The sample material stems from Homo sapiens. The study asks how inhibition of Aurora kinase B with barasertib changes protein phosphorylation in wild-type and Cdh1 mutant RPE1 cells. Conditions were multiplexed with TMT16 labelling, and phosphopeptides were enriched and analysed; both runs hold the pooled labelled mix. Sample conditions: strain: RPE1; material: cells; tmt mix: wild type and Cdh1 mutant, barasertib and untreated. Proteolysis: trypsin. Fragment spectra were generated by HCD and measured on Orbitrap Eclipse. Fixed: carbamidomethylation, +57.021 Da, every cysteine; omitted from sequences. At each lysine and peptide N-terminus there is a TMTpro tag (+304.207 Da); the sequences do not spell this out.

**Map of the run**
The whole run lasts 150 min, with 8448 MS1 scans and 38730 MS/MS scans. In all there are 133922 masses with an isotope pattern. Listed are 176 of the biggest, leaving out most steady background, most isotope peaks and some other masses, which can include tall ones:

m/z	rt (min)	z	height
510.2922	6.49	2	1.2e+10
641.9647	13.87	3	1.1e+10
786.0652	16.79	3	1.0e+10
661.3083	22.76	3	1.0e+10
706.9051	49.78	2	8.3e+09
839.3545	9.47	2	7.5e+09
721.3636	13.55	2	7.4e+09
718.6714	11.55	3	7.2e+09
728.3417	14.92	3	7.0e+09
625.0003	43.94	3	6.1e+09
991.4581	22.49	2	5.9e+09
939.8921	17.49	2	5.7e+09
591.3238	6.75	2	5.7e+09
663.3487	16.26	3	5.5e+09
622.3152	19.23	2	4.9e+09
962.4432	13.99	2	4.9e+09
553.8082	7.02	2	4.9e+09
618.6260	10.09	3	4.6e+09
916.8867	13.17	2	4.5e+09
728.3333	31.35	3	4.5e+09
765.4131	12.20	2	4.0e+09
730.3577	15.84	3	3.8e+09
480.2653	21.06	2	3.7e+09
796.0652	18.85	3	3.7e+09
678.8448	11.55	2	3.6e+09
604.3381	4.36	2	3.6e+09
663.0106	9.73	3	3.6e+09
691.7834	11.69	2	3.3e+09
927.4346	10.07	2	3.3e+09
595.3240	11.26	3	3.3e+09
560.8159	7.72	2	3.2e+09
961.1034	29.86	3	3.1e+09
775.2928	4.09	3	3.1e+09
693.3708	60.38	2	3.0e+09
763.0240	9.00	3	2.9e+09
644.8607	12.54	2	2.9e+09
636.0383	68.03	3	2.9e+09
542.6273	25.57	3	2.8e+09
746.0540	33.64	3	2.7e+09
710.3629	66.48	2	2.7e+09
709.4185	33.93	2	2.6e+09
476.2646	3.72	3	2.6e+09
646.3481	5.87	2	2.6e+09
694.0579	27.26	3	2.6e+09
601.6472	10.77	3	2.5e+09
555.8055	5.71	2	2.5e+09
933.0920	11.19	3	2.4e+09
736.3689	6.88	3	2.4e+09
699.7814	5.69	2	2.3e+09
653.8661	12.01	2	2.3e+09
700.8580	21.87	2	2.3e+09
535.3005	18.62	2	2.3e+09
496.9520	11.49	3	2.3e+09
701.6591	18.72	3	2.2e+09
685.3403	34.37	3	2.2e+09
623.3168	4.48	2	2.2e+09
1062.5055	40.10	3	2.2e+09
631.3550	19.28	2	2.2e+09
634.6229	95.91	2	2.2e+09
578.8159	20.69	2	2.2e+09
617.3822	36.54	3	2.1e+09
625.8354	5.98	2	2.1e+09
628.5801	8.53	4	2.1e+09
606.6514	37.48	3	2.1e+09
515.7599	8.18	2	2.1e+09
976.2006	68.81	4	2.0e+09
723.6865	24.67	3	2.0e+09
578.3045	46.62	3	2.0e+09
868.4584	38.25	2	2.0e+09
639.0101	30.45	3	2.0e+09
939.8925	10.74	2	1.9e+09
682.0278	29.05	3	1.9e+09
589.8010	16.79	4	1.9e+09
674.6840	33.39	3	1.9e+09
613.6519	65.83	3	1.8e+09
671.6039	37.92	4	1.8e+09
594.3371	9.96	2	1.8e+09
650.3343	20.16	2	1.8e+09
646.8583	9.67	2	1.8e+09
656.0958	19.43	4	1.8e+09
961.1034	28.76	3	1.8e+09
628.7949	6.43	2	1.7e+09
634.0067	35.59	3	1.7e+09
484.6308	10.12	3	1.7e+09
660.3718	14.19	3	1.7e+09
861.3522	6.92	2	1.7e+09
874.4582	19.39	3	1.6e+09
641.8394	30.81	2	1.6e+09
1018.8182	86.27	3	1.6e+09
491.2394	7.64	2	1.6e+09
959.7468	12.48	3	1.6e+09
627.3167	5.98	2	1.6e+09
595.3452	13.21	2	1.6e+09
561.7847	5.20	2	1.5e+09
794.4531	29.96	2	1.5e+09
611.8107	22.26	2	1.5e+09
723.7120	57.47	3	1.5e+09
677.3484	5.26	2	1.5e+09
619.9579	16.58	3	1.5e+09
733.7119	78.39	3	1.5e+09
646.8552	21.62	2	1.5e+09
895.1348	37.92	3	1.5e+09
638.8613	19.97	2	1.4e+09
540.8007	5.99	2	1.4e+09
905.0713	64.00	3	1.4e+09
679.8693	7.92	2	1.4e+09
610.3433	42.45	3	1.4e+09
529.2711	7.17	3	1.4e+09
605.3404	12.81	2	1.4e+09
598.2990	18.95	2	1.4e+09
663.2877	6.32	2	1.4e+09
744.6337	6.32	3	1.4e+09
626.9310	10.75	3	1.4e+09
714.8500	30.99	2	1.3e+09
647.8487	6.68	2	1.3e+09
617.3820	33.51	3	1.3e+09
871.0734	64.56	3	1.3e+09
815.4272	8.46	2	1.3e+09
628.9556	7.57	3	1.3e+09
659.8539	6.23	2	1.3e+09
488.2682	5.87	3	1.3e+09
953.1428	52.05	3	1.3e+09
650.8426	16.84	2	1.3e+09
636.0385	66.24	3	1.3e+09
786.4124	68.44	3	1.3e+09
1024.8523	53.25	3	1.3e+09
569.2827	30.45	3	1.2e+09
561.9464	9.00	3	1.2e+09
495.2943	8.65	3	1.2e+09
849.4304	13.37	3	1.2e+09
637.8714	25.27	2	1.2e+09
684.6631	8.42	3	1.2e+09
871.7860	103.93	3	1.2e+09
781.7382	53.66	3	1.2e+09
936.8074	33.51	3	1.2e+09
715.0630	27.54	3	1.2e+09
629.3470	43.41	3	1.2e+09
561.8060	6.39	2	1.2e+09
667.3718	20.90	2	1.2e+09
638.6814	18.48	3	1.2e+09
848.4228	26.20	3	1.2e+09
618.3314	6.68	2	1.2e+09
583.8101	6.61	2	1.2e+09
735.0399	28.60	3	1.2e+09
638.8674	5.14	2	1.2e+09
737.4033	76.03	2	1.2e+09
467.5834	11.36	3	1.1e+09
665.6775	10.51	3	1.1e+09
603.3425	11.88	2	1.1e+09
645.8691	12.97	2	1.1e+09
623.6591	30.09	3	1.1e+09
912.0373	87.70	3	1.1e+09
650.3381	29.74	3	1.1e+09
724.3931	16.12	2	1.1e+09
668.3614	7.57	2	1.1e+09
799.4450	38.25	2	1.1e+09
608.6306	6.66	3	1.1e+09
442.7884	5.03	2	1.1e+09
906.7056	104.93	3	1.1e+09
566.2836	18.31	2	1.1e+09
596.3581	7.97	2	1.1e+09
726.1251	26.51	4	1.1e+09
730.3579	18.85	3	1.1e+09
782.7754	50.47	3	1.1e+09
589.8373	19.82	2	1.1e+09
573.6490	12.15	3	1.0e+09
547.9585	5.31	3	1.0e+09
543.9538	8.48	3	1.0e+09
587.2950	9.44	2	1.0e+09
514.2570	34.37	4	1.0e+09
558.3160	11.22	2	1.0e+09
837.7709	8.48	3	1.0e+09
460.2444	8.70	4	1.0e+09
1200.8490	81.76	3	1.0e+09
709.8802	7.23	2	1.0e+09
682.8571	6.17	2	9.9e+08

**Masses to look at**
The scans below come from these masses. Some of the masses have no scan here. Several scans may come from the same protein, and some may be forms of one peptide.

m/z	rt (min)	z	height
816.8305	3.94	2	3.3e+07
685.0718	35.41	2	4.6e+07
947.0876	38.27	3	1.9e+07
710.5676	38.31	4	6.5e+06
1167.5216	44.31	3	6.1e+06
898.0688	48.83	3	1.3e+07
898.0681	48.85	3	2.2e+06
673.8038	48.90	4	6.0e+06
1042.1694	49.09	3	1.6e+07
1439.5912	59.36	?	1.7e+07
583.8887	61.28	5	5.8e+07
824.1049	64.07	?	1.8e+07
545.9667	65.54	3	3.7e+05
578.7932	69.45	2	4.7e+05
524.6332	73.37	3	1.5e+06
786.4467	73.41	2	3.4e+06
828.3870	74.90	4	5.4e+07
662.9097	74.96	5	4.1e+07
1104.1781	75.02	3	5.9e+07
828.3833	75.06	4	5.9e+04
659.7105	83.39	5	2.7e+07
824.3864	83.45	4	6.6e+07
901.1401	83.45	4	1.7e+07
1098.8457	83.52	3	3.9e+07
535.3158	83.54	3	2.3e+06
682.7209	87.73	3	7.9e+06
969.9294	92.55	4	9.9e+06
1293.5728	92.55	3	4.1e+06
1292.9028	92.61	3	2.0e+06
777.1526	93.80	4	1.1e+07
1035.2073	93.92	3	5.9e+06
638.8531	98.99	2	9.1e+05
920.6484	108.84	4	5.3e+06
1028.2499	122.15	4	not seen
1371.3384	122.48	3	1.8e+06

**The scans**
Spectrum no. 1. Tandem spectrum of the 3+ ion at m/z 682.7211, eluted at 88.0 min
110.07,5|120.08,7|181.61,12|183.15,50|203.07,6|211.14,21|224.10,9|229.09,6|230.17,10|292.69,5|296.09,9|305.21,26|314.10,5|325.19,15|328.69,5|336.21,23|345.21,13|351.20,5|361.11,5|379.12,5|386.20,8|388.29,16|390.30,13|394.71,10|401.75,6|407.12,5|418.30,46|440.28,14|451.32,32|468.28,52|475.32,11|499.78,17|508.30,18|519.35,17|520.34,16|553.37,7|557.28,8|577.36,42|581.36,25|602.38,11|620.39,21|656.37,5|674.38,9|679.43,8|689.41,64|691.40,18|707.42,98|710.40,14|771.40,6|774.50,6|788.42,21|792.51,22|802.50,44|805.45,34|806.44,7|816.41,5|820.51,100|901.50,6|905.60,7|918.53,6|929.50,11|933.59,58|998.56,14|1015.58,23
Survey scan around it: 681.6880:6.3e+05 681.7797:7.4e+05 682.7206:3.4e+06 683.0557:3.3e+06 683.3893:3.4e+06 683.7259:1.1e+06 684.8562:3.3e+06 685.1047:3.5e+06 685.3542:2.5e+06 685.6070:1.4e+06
Identified fragments:
internal LP-CO: 183.15
internal LP: 211.14
internal NN: 229.09
tag ion: 305.21
internal PIN: 325.19
a1: 390.30
b1: 418.30
y1: 451.32
y7-H3PO4++: 508.30
b2: 519.35
y2-H3PO4: 520.34
y7++: 557.28
y3-H3PO4: 577.36
b3-H2O: 602.38
b3: 620.39
a4: 679.43
b4-H2O: 689.41
y4-H3PO4: 691.40
b4: 707.42
a5: 792.51
b5-H2O: 802.50
y5-H3PO4: 805.45
b5: 820.51
a6: 905.60
y6-H3PO4: 918.53
b6: 933.59
y7-H3PO4: 1015.58
Best match: ITTSLLPINNGS[+79.9663]K (prob. 99%)
Protein: Sorting nexin-1 (SNX1, Q13596)

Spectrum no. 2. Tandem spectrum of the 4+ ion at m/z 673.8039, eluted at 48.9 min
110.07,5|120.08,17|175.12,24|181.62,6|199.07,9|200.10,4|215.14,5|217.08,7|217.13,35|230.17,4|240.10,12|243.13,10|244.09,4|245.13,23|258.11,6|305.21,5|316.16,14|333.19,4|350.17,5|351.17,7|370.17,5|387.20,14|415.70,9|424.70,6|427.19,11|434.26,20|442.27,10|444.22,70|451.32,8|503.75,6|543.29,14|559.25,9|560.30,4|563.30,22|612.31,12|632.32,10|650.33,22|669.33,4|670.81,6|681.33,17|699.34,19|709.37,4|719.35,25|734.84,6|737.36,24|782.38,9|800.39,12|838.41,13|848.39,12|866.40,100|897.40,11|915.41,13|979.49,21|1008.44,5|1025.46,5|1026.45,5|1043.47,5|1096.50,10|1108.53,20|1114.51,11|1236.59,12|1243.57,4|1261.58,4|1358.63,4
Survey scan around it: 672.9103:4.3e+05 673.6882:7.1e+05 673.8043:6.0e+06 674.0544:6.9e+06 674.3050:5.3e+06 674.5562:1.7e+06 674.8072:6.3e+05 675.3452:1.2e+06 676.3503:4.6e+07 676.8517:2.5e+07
Identified fragments:
F immonium: 120.08
y1: 175.12
internal ES-H2O: 199.07
internal AQ: 200.10
internal EL-CO: 215.14
internal ES: 217.08
internal PF-CO: 217.13
internal EQ-H2O: 240.10
internal EL: 243.13
internal QD: 244.09
internal PF: 245.13
internal EQ: 258.11
tag ion: 305.21
internal PFA: 316.16
y7-H3PO4++: 350.17
y3-NH3: 370.17
y3: 387.20
y4-NH3: 427.19
b1: 434.26
y4: 444.22
y5: 543.29
internal PFAQD: 559.25
b2: 563.30
y6-H3PO4: 612.31
b3-H2O: 632.32
b3: 650.33
y7-H3PO4: 699.34
a4: 709.37
b4-H2O: 719.35
b4: 737.36
y8-H3PO4: 800.39
a5: 838.41
b5-H2O: 848.39
b5: 866.40
y9-H3PO4: 915.41
b6: 979.49
y10-H3PO4: 1043.47
b7: 1108.53
y11-H3PO4: 1114.51
b8: 1236.59
y12-H3PO4: 1261.58
y13-H3PO4: 1358.63
Best match: EESSELEQPFAQDTSS[+79.9663]VGPDR (prob. 95%)
Protein: Scaffold attachment factor B1 (SAFB, Q15424) (or a close relative)

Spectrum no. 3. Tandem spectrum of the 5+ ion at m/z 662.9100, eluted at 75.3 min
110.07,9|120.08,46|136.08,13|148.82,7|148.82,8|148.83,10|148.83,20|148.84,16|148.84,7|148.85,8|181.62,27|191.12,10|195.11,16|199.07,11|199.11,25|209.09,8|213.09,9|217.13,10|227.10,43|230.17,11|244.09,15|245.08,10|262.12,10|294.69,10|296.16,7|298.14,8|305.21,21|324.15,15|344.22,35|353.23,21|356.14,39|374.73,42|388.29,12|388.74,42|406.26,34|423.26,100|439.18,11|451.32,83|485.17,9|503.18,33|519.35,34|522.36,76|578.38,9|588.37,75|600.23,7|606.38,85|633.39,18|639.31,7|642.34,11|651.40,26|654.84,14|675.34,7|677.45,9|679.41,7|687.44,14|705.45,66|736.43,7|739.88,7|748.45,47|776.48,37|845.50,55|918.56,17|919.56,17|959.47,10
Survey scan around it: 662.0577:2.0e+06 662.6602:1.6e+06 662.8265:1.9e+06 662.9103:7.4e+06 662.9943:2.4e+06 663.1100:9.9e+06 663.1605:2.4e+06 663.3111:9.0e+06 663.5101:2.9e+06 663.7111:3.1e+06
Identified fragments:
F immonium: 120.08
internal PP: 195.11
internal EP-CO: 199.11
internal EP-H2O: 209.09
internal EP: 227.10
internal NE: 244.09
internal ED: 245.08
internal FN: 262.12
internal PEA: 298.14
tag ion: 305.21
internal PPE: 324.15
internal EPE: 356.14
y4++: 374.73
b1: 406.26
y5++: 423.26
y1: 451.32
internal PEEM[+15.9949]: 503.18
b2: 519.35
y2: 522.36
a3: 578.38
b3-H2O: 588.37
internal PEEM[+15.9949]P: 600.23
b3: 606.38
y3-H2O: 633.39
y3: 651.40
a4: 677.45
b4-H2O: 687.44
b4: 705.45
y4: 748.45
b5: 776.48
y5: 845.50
b7: 918.56
b7 13C: 919.56
Best match: TLSVAAAFNEDEDS[+79.9663]EPEEM[+15.9949]PPEAK (prob. 90%)
Protein: PEST proteolytic signal-containing nuclear protein (PCNP, Q8WW12)

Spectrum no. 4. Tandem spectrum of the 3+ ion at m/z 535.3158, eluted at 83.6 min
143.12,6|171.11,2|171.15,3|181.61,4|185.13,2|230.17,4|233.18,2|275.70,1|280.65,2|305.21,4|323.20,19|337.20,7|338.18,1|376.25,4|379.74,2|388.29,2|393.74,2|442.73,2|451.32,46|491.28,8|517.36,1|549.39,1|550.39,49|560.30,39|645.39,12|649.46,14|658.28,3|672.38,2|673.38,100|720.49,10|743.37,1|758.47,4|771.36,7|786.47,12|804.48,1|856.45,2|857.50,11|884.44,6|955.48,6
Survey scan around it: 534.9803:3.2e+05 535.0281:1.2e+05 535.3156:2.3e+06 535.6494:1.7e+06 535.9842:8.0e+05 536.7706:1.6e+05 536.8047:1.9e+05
Identified fragments:
internal AV-CO: 143.12
internal AV: 171.11
internal LA: 185.13
y2++: 275.70
tag ion: 305.21
b1: 376.25
y1: 451.32
b2: 491.28
y2: 550.39
b3-H3PO4: 560.30
y3: 649.46
b3: 658.28
b4-H3PO4: 673.38
y4: 720.49
a4: 743.37
b4: 771.36
b5-H3PO4: 786.47
a5: 856.45
b6-H3PO4: 857.50
b5: 884.44
b6: 955.48
Best match: ADS[+79.9663]LLAVVK (prob. 99%)
Protein: Scaffold attachment factor B1 (SAFB, Q15424) (or a close relative)

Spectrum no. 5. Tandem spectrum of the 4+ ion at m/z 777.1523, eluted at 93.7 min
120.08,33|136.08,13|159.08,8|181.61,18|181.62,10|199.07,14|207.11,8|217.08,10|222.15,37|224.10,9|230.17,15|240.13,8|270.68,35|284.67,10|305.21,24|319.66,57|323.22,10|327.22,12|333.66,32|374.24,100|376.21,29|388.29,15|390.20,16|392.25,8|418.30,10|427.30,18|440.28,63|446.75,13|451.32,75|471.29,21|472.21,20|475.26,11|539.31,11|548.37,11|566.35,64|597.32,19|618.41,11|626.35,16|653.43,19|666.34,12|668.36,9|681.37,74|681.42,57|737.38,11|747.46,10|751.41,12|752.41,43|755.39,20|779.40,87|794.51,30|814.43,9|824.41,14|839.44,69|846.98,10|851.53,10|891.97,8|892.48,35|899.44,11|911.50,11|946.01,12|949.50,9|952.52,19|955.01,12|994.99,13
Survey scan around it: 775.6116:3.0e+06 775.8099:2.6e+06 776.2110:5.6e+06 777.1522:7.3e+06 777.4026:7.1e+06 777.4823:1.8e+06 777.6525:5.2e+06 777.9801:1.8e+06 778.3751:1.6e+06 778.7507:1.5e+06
Identified fragments:
Y immonium: 136.08
tag ion: 305.21
b1: 418.30
y1: 451.32
y2: 566.35
b3: 618.41
b4: 747.46
Best match: ISIEN[+0.9840]EQLVIGSYSQPSDSWDK with an M+1 precursor (prob. 25%) / ISIENEQ[+0.9840]LVIGSYSQPSDSWDK with an M+1 precursor (prob. 5%) / ISIENEQLVIGSYSQ[+0.9840]PSDSWDK with an M+1 precursor (prob. 5%)
Protein: Twinfilin-1 (TWF1, Q12792), if the peptide is right

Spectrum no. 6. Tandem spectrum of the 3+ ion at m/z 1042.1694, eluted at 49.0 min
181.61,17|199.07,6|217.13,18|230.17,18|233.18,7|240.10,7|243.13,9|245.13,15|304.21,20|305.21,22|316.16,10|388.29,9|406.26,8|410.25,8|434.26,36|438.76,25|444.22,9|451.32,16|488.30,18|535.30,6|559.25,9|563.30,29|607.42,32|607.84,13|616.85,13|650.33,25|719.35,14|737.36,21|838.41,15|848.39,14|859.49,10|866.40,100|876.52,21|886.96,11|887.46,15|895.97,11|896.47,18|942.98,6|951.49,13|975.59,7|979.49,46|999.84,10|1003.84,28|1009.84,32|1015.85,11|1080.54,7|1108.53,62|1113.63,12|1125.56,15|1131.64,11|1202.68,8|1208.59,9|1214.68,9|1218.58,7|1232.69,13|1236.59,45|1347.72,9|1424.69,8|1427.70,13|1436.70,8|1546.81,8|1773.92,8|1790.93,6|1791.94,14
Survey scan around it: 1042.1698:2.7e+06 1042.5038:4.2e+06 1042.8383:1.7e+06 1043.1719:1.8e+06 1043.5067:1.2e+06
Identified fragments:
internal PF-CO: 217.13
internal EL: 243.13
internal PF: 245.13
y2++: 304.21
tag ion: 305.21
internal PFA: 316.16
a1: 406.26
y4++: 410.25
b1: 434.26
y5++: 438.76
internal QPFA: 444.22
y1: 451.32
y6++: 488.30
a2: 535.30
internal PFAQD: 559.25
b2: 563.30
y2: 607.42
y9-H3PO4++: 616.85
b3: 650.33
b4-H2O: 719.35
b4: 737.36
a5: 838.41
b5-H2O: 848.39
y5-NH3: 859.49
b5: 866.40
y5: 876.52
y14-H3PO4++: 895.97
y14-H3PO4++ 13C: 896.47
a6: 951.49
y6: 975.59
b6: 979.49
a7: 1080.54
b7: 1108.53
y7-NH3: 1125.56
y8-H3PO4: 1131.64
a8: 1208.59
b8-H2O: 1218.58
y9-H3PO4: 1232.69
b8: 1236.59
y10-H3PO4: 1347.72
y12-H3PO4: 1546.81
y14-H3PO4: 1790.93
Best match: EESSELEQPFAQDTSS[+79.9663]VGPDRK (prob. 50%) / EESSELEQPFAQDTS[+79.9663]SVGPDRK (prob. 45%)
The peaks do not settle the modification site.
Protein: Scaffold attachment factor B1 (SAFB, Q15424) (or a close relative)

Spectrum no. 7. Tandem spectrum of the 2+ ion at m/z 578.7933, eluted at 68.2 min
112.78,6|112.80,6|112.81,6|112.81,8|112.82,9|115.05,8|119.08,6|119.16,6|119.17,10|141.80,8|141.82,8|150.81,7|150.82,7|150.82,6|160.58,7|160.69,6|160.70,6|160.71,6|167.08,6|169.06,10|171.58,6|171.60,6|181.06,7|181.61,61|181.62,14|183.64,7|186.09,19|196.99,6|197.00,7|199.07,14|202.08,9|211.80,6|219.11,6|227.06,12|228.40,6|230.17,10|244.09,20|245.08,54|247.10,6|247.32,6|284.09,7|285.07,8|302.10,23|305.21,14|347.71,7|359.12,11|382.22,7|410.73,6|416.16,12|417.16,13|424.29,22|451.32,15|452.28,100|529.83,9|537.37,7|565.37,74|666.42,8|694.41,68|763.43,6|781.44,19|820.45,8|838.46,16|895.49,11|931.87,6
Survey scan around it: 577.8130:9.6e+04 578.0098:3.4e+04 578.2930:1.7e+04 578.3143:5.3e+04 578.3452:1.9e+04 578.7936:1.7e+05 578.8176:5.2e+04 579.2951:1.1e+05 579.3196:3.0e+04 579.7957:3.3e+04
Identified fragments: no ion series assigned
Best match: not identified

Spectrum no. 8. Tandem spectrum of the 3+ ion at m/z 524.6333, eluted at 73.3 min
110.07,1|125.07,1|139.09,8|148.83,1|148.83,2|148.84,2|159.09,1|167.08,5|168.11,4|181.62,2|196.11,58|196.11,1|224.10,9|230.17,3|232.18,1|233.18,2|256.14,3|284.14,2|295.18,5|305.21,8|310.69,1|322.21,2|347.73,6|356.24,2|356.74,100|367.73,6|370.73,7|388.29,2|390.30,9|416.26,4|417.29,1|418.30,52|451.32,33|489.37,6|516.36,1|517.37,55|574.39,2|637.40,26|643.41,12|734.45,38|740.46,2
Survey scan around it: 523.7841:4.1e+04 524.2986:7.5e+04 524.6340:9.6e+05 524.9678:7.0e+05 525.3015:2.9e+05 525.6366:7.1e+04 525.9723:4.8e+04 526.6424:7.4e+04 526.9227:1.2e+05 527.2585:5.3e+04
Identified fragments:
W immonium: 159.09
internal PW-CO: 256.14
internal PW: 284.14
tag ion: 305.21
y2-NH3++: 310.69
y3++: 367.73
a1: 390.30
y4++: 416.26
b1: 418.30
y1: 451.32
a2: 489.37
b2: 517.37
b3: 574.39
y2: 637.40
b4-H3PO4: 643.41
y3: 734.45
b5-H3PO4: 740.46
Best match: LVGS[+79.9663]PPWK (prob. 99%)
Protein: RPA-interacting protein (RPAIN, Q86UA6)

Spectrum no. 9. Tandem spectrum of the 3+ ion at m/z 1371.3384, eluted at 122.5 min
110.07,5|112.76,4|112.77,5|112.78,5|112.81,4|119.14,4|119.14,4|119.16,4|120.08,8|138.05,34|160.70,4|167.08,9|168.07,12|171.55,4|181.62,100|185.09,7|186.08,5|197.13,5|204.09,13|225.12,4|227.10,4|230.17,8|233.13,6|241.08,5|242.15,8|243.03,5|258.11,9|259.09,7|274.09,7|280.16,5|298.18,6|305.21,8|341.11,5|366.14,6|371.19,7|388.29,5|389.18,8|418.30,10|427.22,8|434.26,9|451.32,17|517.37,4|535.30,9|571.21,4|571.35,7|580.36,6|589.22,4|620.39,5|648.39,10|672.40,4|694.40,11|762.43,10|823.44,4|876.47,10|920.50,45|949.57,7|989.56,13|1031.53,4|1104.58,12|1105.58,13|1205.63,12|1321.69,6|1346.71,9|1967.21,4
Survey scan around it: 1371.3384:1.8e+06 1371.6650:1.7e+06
Identified fragments:
F immonium: 120.08
internal PSL-H2O: 280.16
internal PSL: 298.18
tag ion: 305.21
internal LQE: 371.19
internal EPSL: 427.22
b1: 434.26
y1: 451.32
b2: 535.30
y2: 580.36
a3: 620.39
b3: 648.39
y3: 694.40
b4: 762.43
y4: 823.44
b5: 876.47
y5: 920.50
b6: 989.56
y6-H2O: 1031.53
b7: 1104.58
b7 13C: 1105.58
b8: 1205.63
y9: 1346.71
Best match: ETINNLDTS[+79.9663]SSDFTILQEIEEPSLEPENEK with an M+2 precursor (prob. 30%) / ETINNLDTSS[+79.9663]SDFTILQEIEEPSLEPENEK with an M+2 precursor (prob. 25%) / ETINNLDTSSS[+79.9663]DFTILQEIEEPSLEPENEK with an M+2 precursor (prob. 20%) / ETINNLDTSSSDFT[+79.9663]ILQEIEEPSLEPENEK with an M+2 precursor (prob. 10%)
The peaks do not settle the modification site.
Protein: Scaffold attachment factor B1 (SAFB, Q15424)

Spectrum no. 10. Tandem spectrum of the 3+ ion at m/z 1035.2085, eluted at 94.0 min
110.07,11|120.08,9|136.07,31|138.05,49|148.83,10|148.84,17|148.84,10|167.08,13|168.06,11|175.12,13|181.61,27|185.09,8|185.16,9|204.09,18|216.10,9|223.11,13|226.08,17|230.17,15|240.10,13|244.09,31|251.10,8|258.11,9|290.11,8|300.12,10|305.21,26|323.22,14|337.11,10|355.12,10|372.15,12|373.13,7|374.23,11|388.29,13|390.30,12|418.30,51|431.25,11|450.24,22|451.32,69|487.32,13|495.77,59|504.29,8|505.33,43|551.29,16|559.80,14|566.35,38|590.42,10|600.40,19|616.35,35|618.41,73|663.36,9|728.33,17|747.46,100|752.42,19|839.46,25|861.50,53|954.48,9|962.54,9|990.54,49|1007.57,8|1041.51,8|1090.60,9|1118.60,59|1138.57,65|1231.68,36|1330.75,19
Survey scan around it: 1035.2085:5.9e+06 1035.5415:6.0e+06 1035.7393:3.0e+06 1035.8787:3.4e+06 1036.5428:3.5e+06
Identified fragments:
Y immonium: 136.07
internal PS-H2O: 167.08
internal PS: 185.09
internal SQ: 216.10
internal SY-CO: 223.11
internal EN-H2O: 226.08
internal EQ-H2O: 240.10
internal EN: 244.09
internal SY: 251.10
internal EQ: 258.11
internal PSD: 300.12
tag ion: 305.21
internal ENE-H2O: 355.12
internal NEQ: 372.15
internal ENE: 373.13
a1: 390.30
b1: 418.30
y1: 451.32
b2-H2O: 487.32
b2: 505.33
y2: 566.35
a3: 590.42
b3-H2O: 600.40
b3: 618.41
b4: 747.46
y3: 752.42
y4: 839.46
b5: 861.50
y5: 954.48
a6: 962.54
b6: 990.54
y6: 1041.51
a7: 1090.60
b7: 1118.60
y7: 1138.57
b8: 1231.68
b9: 1330.75
Best match: ISIENEQLVIGSYSQPSDSWDK (prob. 99%)
Protein: Twinfilin-1 (TWF1, Q12792)

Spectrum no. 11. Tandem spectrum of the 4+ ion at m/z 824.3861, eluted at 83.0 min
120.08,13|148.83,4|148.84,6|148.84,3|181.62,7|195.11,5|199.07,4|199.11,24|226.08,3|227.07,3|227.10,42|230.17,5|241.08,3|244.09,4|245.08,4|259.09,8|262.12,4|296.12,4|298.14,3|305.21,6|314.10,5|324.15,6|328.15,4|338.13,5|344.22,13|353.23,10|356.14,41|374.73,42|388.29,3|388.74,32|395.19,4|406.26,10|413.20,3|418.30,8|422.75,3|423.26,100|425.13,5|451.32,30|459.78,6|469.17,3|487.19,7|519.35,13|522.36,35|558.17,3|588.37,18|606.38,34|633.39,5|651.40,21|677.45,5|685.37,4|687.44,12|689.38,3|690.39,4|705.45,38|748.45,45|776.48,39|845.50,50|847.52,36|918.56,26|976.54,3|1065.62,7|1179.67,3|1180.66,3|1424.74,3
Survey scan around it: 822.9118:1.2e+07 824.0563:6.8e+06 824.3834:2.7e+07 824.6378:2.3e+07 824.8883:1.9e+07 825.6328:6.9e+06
Compared with scan 3, this peptide measures about 16.00 Da lighter. The peaks in common include scan 3's b7, y1, y2, y3, y4, y4++, y5 and y5++.
Identified fragments:
F immonium: 120.08
internal PP: 195.11
internal EP-CO: 199.11
internal NE-H2O: 226.08
internal ED-H2O: 227.07
internal EP: 227.10
internal EE-H2O: 241.08
internal NE: 244.09
internal ED: 245.08
internal EE: 259.09
internal FN: 262.12
internal PEA: 298.14
tag ion: 305.21
internal PPE: 324.15
internal EPE-H2O: 338.13
internal EPE: 356.14
y4++: 374.73
internal PPEA: 395.19
b1: 406.26
y5++: 423.26
y1: 451.32
internal PEEM: 487.19
b2: 519.35
y2: 522.36
b3-H2O: 588.37
b3: 606.38
y3-H2O: 633.39
y3: 651.40
a4: 677.45
b4-H2O: 687.44
b4: 705.45
y4: 748.45
b5: 776.48
y5: 845.50
b6: 847.52
b7: 918.56
y6: 976.54
b8: 1065.62
b9: 1179.67
b9 13C: 1180.66
Best match: TLSVAAAFNEDEDS[+79.9663]EPEEMPPEAK (prob. 99%)
Protein: PEST proteolytic signal-containing nuclear protein (PCNP, Q8WW12)

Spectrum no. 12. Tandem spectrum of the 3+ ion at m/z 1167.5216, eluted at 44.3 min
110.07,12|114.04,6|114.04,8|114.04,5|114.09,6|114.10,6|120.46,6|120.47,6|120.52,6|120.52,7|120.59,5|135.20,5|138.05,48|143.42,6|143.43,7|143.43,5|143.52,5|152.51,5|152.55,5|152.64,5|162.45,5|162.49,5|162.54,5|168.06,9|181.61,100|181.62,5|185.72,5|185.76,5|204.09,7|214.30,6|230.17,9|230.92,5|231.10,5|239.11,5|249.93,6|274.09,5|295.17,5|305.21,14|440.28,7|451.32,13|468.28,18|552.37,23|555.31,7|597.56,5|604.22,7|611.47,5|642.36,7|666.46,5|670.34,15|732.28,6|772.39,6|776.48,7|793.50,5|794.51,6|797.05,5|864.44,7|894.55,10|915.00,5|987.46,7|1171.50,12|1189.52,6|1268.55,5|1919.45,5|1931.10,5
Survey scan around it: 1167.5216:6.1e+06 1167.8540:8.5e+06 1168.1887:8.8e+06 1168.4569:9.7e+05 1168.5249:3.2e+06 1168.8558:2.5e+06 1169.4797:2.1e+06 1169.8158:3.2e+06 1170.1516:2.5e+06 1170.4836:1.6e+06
Identified fragments:
H immonium: 110.07
tag ion: 305.21
a1: 440.28
y1: 451.32
b1: 468.28
y2: 552.37
b2: 555.31
internal PFDED: 604.22
b3: 670.34
internal PFDEDQ: 732.28
y4-NH3: 776.48
y4: 793.50
y5: 894.55
b6: 987.46
b8-H3PO4: 1171.50
b9-H3PO4: 1268.55
Best match: YSDTTDS[+79.9663]DPENEPFDEDQHTQITK (prob. 75%) / YSDTTDSDPENEPFDEDQHT[+79.9663]QITK (prob. 10%)
The peaks do not settle the modification site.
Protein: Phosphatidylinositol 3,4,5-trisphosphate 3-phosphatase and dual-specificity protein phosphatase PTEN (PTEN, P60484)

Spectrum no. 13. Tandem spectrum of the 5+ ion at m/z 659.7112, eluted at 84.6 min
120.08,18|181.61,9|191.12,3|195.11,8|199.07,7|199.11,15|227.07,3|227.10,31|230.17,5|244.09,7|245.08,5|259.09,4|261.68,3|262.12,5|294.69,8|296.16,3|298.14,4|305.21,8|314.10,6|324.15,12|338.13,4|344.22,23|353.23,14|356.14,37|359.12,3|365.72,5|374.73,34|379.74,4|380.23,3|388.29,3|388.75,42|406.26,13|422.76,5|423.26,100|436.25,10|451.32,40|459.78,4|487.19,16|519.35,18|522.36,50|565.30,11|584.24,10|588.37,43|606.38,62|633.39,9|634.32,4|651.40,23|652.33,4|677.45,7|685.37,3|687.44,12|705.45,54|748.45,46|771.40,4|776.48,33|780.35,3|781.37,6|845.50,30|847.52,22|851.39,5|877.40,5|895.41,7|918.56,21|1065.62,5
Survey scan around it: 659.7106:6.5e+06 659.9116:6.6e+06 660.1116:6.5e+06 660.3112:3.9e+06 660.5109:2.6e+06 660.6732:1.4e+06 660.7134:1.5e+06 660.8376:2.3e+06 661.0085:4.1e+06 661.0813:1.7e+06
The same neutral mass as scan 11, in a different charge state, but 2 min later. Recurring here: that scan's b8, y1, y2, y3, y4, y4++, y5 and y5++.
Identified fragments:
F immonium: 120.08
internal PP: 195.11
internal EP-CO: 199.11
internal ED-H2O: 227.07
internal EP: 227.10
internal NE: 244.09
internal ED: 245.08
internal EE: 259.09
y2++: 261.68
internal FN: 262.12
internal PEA: 298.14
tag ion: 305.21
internal PPE: 324.15
internal EPE-H2O: 338.13
internal EPE: 356.14
internal NED: 359.12
y4-H2O++: 365.72
y4++: 374.73
b1: 406.26
y5++: 423.26
y1: 451.32
internal PEEM: 487.19
b2: 519.35
y2: 522.36
internal PEEMP: 584.24
b3-H2O: 588.37
b3: 606.38
y3-H2O: 633.39
y3: 651.40
a4: 677.45
b4-H2O: 687.44
b4: 705.45
y4: 748.45
b5: 776.48
y5: 845.50
b6: 847.52
b7: 918.56
b8: 1065.62
Best match: TLSVAAAFNEDEDS[+79.9663]EPEEMPPEAK (prob. 99%)
Protein: PEST proteolytic signal-containing nuclear protein (PCNP, Q8WW12)

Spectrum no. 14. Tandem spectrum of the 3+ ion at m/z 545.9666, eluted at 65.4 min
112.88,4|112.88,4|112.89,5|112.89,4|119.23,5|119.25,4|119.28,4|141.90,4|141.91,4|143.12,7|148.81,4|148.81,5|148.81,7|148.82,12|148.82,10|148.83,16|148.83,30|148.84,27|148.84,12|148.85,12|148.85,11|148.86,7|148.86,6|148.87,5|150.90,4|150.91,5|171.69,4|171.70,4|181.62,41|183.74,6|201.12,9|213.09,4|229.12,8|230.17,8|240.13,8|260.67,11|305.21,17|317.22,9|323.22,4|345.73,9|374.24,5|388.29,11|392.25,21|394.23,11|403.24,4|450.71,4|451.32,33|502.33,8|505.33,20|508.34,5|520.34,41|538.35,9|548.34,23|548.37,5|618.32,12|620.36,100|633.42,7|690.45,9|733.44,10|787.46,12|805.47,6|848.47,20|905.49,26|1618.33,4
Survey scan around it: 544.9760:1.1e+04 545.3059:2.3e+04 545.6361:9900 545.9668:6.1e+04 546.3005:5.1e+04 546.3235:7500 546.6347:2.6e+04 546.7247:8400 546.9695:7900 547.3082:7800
Identified fragments:
internal LD-CO: 201.12
internal LD: 229.12
y2-H3PO4++: 260.67
tag ion: 305.21
y3-H3PO4++: 317.22
y4-H3PO4++: 345.73
b1: 392.25
y5-H3PO4++: 403.24
y1: 451.32
b2: 505.33
y2-H3PO4: 520.34
y2: 618.32
b3: 620.36
y3-H3PO4: 633.42
y4-H3PO4: 690.45
b4: 733.44
y5-H3PO4: 805.47
b5: 848.47
b6: 905.49
Best match: SLDLDGLS[+79.9663]K (prob. 99%)
Protein: ORC ubiquitin ligase 1 (OBI1, Q5W0B1)

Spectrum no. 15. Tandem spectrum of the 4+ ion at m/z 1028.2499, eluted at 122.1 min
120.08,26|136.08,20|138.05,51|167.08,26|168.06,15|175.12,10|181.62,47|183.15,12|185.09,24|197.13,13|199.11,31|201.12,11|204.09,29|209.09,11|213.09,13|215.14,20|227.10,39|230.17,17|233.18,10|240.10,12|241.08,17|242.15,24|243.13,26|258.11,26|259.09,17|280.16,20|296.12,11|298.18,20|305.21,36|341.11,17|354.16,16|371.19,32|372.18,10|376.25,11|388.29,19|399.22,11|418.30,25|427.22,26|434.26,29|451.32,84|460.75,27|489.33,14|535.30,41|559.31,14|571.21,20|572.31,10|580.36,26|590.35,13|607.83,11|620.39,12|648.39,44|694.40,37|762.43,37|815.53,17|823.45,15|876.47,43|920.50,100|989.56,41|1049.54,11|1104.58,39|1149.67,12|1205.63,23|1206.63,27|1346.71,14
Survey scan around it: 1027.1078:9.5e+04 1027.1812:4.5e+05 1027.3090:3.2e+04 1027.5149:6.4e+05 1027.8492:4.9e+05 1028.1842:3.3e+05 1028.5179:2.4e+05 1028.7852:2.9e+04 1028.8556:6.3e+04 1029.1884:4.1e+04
Identified fragments:
F immonium: 120.08
internal PS-H2O: 167.08
internal PS: 185.09
internal TI-H2O: 197.13
internal EP-CO: 199.11
internal SL: 201.12
internal EP-H2O: 209.09
internal TI: 215.14
internal EP: 227.10
internal QE-H2O: 240.10
internal EE-H2O: 241.08
internal LQ: 242.15
internal EI: 243.13
internal QE: 258.11
internal EE: 259.09
internal PSL-H2O: 280.16
internal PSL: 298.18
tag ion: 305.21
internal EIE-H2O: 354.16
internal LQE: 371.19
internal EIE: 372.18
internal EPSL: 427.22
b1: 434.26
y1: 451.32
y5++: 460.75
b2: 535.30
y2: 580.36
a3: 620.39
b3: 648.39
y3: 694.40
b4: 762.43
y4: 823.45
b5: 876.47
y5: 920.50
b6: 989.56
y6: 1049.54
b7: 1104.58
b8: 1205.63
b8 13C: 1206.63
y9: 1346.71
Best match: ETINNLDTSS[+79.9663]SDFTILQEIEEPSLEPENEK (prob. 30%) / ETINNLDTS[+79.9663]SSDFTILQEIEEPSLEPENEK (prob. 25%) / ETINNLDTSSS[+79.9663]DFTILQEIEEPSLEPENEK (prob. 25%) / ETINNLDTSSSDFT[+79.9663]ILQEIEEPSLEPENEK (prob. 10%)
The peaks do not settle the modification site.
Protein: Scaffold attachment factor B1 (SAFB, Q15424)

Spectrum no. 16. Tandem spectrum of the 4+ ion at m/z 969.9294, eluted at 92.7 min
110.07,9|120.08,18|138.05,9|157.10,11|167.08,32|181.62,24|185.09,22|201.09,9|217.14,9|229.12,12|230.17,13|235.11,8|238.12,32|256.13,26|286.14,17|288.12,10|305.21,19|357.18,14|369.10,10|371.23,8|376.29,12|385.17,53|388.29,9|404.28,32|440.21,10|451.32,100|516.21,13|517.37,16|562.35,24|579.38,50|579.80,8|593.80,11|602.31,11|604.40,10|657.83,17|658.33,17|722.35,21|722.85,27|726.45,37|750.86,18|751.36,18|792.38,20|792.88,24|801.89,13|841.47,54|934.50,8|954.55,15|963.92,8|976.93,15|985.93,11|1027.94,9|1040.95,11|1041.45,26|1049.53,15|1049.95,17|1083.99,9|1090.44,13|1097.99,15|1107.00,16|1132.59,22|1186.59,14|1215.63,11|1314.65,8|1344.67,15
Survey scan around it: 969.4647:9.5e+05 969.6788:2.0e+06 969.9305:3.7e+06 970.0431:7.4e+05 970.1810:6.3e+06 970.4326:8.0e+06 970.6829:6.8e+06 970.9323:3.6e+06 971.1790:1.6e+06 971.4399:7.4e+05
Identified fragments:
H immonium: 110.07
F immonium: 120.08
internal PS-CO: 157.10
internal PS-H2O: 167.08
internal PS: 185.09
internal AE: 201.09
internal ID: 229.12
internal PSA-H2O: 238.12
internal PSA: 256.13
internal SAE: 288.12
tag ion: 305.21
a1: 376.29
internal PSAE: 385.17
b1: 404.28
y1: 451.32
internal PSAEM: 516.21
b2: 517.37
y2-NH3: 562.35
y2: 579.38
b8++: 593.80
b3: 604.40
b9++: 657.83
b9++ 13C: 658.33
b10++: 722.35
b10++ 13C: 722.85
y3: 726.45
b11++: 750.86
b11++ 13C: 751.36
b12-H3PO4++: 792.38
b12-H3PO4++ 13C: 792.88
y4: 841.47
y5: 954.55
b7: 1049.53
b8: 1186.59
b9: 1314.65
Best match: VLSGNCNHQEGT[+79.9663]SS[+79.9663]DDELPSAEMIDFQK (prob. 25%) / VLSGNCNHQEGT[+79.9663]SSDDELPS[+79.9663]AEMIDFQK (prob. 25%) / VLSGNCNHQEGT[+79.9663]S[+79.9663]SDDELPSAEMIDFQK (prob. 20%) / VLSGNCNHQEGTS[+79.9663]S[+79.9663]DDELPSAEMIDFQK (prob. 10%)
The peaks do not settle the modification site.
Protein: Intron Large complex component GCFC2 (GCFC2, P16383), if the peptide is right

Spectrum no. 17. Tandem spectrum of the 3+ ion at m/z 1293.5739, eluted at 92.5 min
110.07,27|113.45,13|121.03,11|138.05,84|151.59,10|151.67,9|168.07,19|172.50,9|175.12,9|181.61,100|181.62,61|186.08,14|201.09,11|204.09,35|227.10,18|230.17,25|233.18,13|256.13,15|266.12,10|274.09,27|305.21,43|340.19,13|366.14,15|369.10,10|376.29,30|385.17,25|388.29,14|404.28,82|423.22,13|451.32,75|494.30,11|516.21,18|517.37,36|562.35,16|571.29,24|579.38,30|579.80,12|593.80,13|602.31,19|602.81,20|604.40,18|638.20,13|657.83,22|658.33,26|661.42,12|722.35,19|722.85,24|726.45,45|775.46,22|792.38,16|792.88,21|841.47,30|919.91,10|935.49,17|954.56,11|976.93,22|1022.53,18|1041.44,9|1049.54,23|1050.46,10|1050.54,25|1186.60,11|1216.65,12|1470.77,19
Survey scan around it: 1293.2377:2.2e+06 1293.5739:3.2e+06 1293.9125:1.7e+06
Identified fragments:
H immonium: 110.07
tag ion: 305.21
internal ELP: 340.19
a1: 376.29
b1: 404.28
y1: 451.32
b2: 517.37
y2-NH3: 562.35
y2: 579.38
b8++: 593.80
b3: 604.40
b9++: 657.83
b9++ 13C: 658.33
b4: 661.42
b10++: 722.35
b10++ 13C: 722.85
y3: 726.45
b5: 775.46
b12-H3PO4++: 792.38
b12-H3PO4++ 13C: 792.88
y4: 841.47
b6: 935.49
y5: 954.56
b7: 1049.54
b7 13C: 1050.54
b8: 1186.60
Best match: VLSGNCNHQEGT[+79.9663]SSDDELPS[+79.9663]AEMIDFQK with an M+2 precursor (prob. 40%) / VLSGNCNHQEGT[+79.9663]SS[+79.9663]DDELPSAEMIDFQK with an M+2 precursor (prob. 20%) / VLSGNCNHQEGT[+79.9663]S[+79.9663]SDDELPSAEMIDFQK with an M+2 precursor (prob. 20%) / VLSGNCNHQEGTS[+79.9663]SDDELPS[+79.9663]AEMIDFQK with an M+2 precursor (prob. 5%)
The peaks do not settle the modification site.
Protein: Intron Large complex component GCFC2 (GCFC2, P16383)

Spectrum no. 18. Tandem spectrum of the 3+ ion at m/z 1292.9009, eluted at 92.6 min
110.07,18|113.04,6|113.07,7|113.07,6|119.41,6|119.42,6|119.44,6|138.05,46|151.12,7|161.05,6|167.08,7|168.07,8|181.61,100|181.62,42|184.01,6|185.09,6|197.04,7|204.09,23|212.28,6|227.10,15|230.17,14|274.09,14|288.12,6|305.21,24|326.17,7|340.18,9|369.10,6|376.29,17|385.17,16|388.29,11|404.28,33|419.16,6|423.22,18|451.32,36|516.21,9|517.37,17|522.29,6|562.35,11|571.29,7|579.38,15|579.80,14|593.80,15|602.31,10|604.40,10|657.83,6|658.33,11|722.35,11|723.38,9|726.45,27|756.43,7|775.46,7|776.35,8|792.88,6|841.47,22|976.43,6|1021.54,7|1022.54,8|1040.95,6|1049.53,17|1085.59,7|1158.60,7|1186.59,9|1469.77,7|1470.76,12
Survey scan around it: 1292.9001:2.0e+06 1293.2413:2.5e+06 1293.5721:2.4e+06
Identified fragments:
H immonium: 110.07
internal EGT: 288.12
tag ion: 305.21
internal ELP: 340.18
a1: 376.29
internal PSAE: 385.17
b1: 404.28
internal SAEM: 419.16
y1: 451.32
internal PSAEM: 516.21
b2: 517.37
y2-NH3: 562.35
y2: 579.38
b8++: 593.80
b3: 604.40
b9++: 657.83
b10++: 722.35
y3: 726.45
b5: 775.46
y4: 841.47
a7: 1021.54
b7: 1049.53
y6: 1085.59
a8: 1158.60
b8: 1186.59
y10: 1469.77
y10 13C: 1470.76
Best match: VLSGNCNHQEGTS[+79.9663]S[+79.9663]DDELPSAEMIDFQK (prob. 45%) / VLSGNCNHQEGT[+79.9663]S[+79.9663]SDDELPSAEMIDFQK (prob. 20%) / VLSGNCNHQEGT[+79.9663]SS[+79.9663]DDELPSAEMIDFQK (prob. 20%)
The peaks do not settle the modification site.
Protein: Intron Large complex component GCFC2 (GCFC2, P16383)

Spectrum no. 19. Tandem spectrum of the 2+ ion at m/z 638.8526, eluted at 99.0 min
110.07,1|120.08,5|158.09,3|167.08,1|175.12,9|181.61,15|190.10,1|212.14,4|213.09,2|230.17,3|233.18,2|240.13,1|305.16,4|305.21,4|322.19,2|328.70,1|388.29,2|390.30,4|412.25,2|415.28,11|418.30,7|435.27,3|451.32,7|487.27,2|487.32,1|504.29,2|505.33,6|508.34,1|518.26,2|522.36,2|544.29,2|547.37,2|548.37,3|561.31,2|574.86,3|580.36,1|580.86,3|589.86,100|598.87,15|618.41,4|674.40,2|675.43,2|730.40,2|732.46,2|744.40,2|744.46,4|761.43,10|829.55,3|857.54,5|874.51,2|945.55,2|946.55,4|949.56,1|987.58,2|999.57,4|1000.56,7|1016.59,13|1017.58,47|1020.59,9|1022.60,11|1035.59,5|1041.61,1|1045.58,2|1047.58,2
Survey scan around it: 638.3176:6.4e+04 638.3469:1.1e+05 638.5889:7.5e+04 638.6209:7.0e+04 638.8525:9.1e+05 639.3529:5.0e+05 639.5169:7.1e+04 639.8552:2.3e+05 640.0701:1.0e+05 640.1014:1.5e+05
Identified fragments:
F immonium: 120.08
y1-NH3: 158.09
y1: 175.12
y2-NH3: 305.16
tag ion: 305.21
y2: 322.19
a1: 390.30
b1: 418.30
y3: 435.27
b2-H2O: 487.32
y4-H3PO4: 504.29
b2: 505.33
y5-H3PO4: 561.31
precursor-H3PO4++: 589.86
b3: 618.41
y6-H3PO4: 674.40
b4: 675.43
b5-H3PO4: 744.46
y7-H3PO4: 761.43
b6-H3PO4: 857.54
Best match: ISIGS[+79.9663]LFR (prob. 99%)
Protein: E3 ubiquitin-protein ligase RNF19A (RNF19A, Q9NV58)

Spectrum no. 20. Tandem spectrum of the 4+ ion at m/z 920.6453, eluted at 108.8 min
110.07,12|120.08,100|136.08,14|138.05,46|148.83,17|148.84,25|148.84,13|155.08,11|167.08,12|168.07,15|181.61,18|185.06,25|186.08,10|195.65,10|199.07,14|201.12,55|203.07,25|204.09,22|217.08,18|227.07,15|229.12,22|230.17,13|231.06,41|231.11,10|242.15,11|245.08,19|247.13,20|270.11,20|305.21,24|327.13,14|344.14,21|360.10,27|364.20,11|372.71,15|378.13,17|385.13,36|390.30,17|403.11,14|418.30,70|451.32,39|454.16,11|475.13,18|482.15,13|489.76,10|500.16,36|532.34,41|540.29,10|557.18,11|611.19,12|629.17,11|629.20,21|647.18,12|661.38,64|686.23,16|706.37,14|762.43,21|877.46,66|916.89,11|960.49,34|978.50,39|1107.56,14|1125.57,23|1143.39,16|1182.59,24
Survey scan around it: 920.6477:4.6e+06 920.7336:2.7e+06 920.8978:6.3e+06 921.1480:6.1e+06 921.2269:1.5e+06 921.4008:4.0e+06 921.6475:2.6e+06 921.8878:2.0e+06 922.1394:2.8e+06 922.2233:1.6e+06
Identified fragments: no ion series assigned
Best match: no reliable match

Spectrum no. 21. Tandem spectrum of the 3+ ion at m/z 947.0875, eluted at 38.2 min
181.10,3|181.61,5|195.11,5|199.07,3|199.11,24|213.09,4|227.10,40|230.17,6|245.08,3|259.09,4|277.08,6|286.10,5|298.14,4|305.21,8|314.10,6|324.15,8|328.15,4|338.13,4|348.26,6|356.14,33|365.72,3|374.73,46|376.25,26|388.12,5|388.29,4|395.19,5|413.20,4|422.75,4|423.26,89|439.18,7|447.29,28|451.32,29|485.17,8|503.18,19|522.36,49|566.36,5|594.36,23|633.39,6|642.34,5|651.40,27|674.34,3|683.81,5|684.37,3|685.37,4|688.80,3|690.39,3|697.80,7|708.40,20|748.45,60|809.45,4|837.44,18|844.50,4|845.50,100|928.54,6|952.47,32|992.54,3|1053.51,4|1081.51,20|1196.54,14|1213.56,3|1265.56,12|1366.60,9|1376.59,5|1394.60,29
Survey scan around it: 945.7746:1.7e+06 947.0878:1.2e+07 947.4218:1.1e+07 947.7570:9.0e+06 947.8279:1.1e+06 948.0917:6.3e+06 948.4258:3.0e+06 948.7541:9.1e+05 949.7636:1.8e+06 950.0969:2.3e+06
Compared with scan 3, this peptide measures about 471.27 Da lighter. Recurring here: that scan's y1, y2, y3, y4, y4++, y5 and y5++. Shifted by that mass: scan 3's b7 to 447.29 (b2 here).
Identified fragments:
internal PP: 195.11
internal EP-CO: 199.11
internal EP: 227.10
internal ED: 245.08
internal EE: 259.09
internal EM[+15.9949]: 277.08
internal PEA: 298.14
tag ion: 305.21
internal PPE: 324.15
internal EPE-H2O: 338.13
a1: 348.26
internal EPE: 356.14
y4-H2O++: 365.72
y4++: 374.73
b1: 376.25
internal PPEA: 395.19
y5++: 423.26
b2: 447.29
y1: 451.32
internal PEEM[+15.9949]: 503.18
y2: 522.36
a3: 566.36
b3: 594.36
y3-H2O: 633.39
y9-CH4SO++: 642.34
y3: 651.40
y9++: 674.34
b4-H2O: 690.39
b4: 708.40
y4: 748.45
a5: 809.45
b5: 837.44
y5: 845.50
y6-CH4SO: 928.54
b6: 952.47
y6: 992.54
a7: 1053.51
b7: 1081.51
b8: 1196.54
b9-H3PO4: 1265.56
b10-H3PO4: 1394.60
Best match: AAFNEDEDS[+79.9663]EPEEM[+15.9949]PPEAK (prob. 99%)
Protein: PEST proteolytic signal-containing nuclear protein (PCNP, Q8WW12)

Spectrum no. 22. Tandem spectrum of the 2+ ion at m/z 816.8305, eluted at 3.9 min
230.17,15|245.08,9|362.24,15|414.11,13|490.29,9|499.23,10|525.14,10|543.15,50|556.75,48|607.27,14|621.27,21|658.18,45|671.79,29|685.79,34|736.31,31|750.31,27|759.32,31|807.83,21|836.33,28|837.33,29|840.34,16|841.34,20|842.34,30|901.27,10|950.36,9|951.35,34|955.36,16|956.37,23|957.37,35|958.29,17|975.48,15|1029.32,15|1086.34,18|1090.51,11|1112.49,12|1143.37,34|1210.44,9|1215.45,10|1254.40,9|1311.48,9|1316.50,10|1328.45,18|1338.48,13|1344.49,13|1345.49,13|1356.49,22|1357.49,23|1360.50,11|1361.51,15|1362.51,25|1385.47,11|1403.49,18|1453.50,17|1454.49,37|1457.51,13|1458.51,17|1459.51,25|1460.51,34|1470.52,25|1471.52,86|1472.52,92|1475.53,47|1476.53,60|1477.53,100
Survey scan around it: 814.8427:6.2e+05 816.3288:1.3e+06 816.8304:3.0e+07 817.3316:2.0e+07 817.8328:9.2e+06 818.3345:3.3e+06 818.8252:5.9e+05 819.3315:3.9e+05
Identified fragments: no ion series assigned
Best match: no reliable match

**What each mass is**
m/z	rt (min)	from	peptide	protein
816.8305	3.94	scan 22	not assigned	-
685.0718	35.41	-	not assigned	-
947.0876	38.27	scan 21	AAFNEDEDS[+79.9663]EPEEM[+15.9949]PPEAK	PCNP
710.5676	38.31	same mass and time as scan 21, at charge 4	AAFNEDEDS[+79.9663]EPEEM[+15.9949]PPEAK	PCNP
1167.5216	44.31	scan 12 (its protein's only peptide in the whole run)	YSDTTDS[+79.9663]DPENEPFDEDQHTQITK (site uncertain)	PTEN (rests on one peptide)
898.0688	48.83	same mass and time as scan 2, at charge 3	EESSELEQPFAQDTSS[+79.9663]VGPDR	SAFB (or a close relative)
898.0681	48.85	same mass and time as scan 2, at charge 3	EESSELEQPFAQDTSS[+79.9663]VGPDR	SAFB (or a close relative)
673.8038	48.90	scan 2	EESSELEQPFAQDTSS[+79.9663]VGPDR	SAFB (or a close relative)
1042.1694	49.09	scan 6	EESSELEQPFAQDTSS[+79.9663]VGPDRK (site uncertain)	SAFB (or a close relative)
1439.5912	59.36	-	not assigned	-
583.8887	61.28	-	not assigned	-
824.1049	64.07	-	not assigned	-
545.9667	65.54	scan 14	SLDLDGLS[+79.9663]K	OBI1
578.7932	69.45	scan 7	not assigned	-
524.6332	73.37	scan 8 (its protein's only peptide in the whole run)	LVGS[+79.9663]PPWK	RPAIN (rests on one peptide)
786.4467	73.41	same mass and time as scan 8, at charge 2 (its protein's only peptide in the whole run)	LVGS[+79.9663]PPWK	RPAIN (rests on one peptide)
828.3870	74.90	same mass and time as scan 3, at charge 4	TLSVAAAFNEDEDS[+79.9663]EPEEM[+15.9949]PPEAK	PCNP
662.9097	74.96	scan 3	TLSVAAAFNEDEDS[+79.9663]EPEEM[+15.9949]PPEAK	PCNP
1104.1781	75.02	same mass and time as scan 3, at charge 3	TLSVAAAFNEDEDS[+79.9663]EPEEM[+15.9949]PPEAK	PCNP
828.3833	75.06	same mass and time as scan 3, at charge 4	TLSVAAAFNEDEDS[+79.9663]EPEEM[+15.9949]PPEAK	PCNP
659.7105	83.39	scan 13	TLSVAAAFNEDEDS[+79.9663]EPEEMPPEAK	PCNP
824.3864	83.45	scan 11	TLSVAAAFNEDEDS[+79.9663]EPEEMPPEAK	PCNP
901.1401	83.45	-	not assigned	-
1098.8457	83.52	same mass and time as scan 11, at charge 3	TLSVAAAFNEDEDS[+79.9663]EPEEMPPEAK	PCNP
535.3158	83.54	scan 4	ADS[+79.9663]LLAVVK	SAFB (or a close relative)
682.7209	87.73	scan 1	ITTSLLPINNGS[+79.9663]K	SNX1
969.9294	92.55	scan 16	VLSGNCNHQEGT[+79.9663]SS[+79.9663]DDELPSAEMIDFQK (only a guess)	GCFC2, if the peptide is right
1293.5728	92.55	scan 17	VLSGNCNHQEGT[+79.9663]SSDDELPS[+79.9663]AEMIDFQK with an M+2 precursor (site uncertain)	GCFC2
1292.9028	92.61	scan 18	VLSGNCNHQEGTS[+79.9663]S[+79.9663]DDELPSAEMIDFQK (site uncertain)	GCFC2
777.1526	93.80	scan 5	ISIEN[+0.9840]EQLVIGSYSQPSDSWDK with an M+1 precursor (only a guess)	TWF1, if the peptide is right
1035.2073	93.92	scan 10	ISIENEQLVIGSYSQPSDSWDK	TWF1
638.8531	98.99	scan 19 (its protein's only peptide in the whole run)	ISIGS[+79.9663]LFR	RNF19A (rests on one peptide)
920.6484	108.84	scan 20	not assigned	-
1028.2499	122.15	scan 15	ETINNLDTSS[+79.9663]SDFTILQEIEEPSLEPENEK (site uncertain)	SAFB
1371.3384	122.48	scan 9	ETINNLDTS[+79.9663]SSDFTILQEIEEPSLEPENEK with an M+2 precursor (site uncertain)	SAFB

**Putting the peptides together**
- Scans 2, 4, 6, 9 and 15: 4 peptides of Scaffold attachment factor B1 (SAFB, Q15424). These scans cover residues 187-216, 232-253 and 286-294 of its 915 residues. 3 of the peptides could also come from a close relative.
- Scans 3, 11, 13 and 21: 2 peptides of PEST proteolytic signal-containing nuclear protein (PCNP, Q8WW12). These scans cover residues 106-129 of its 178 residues.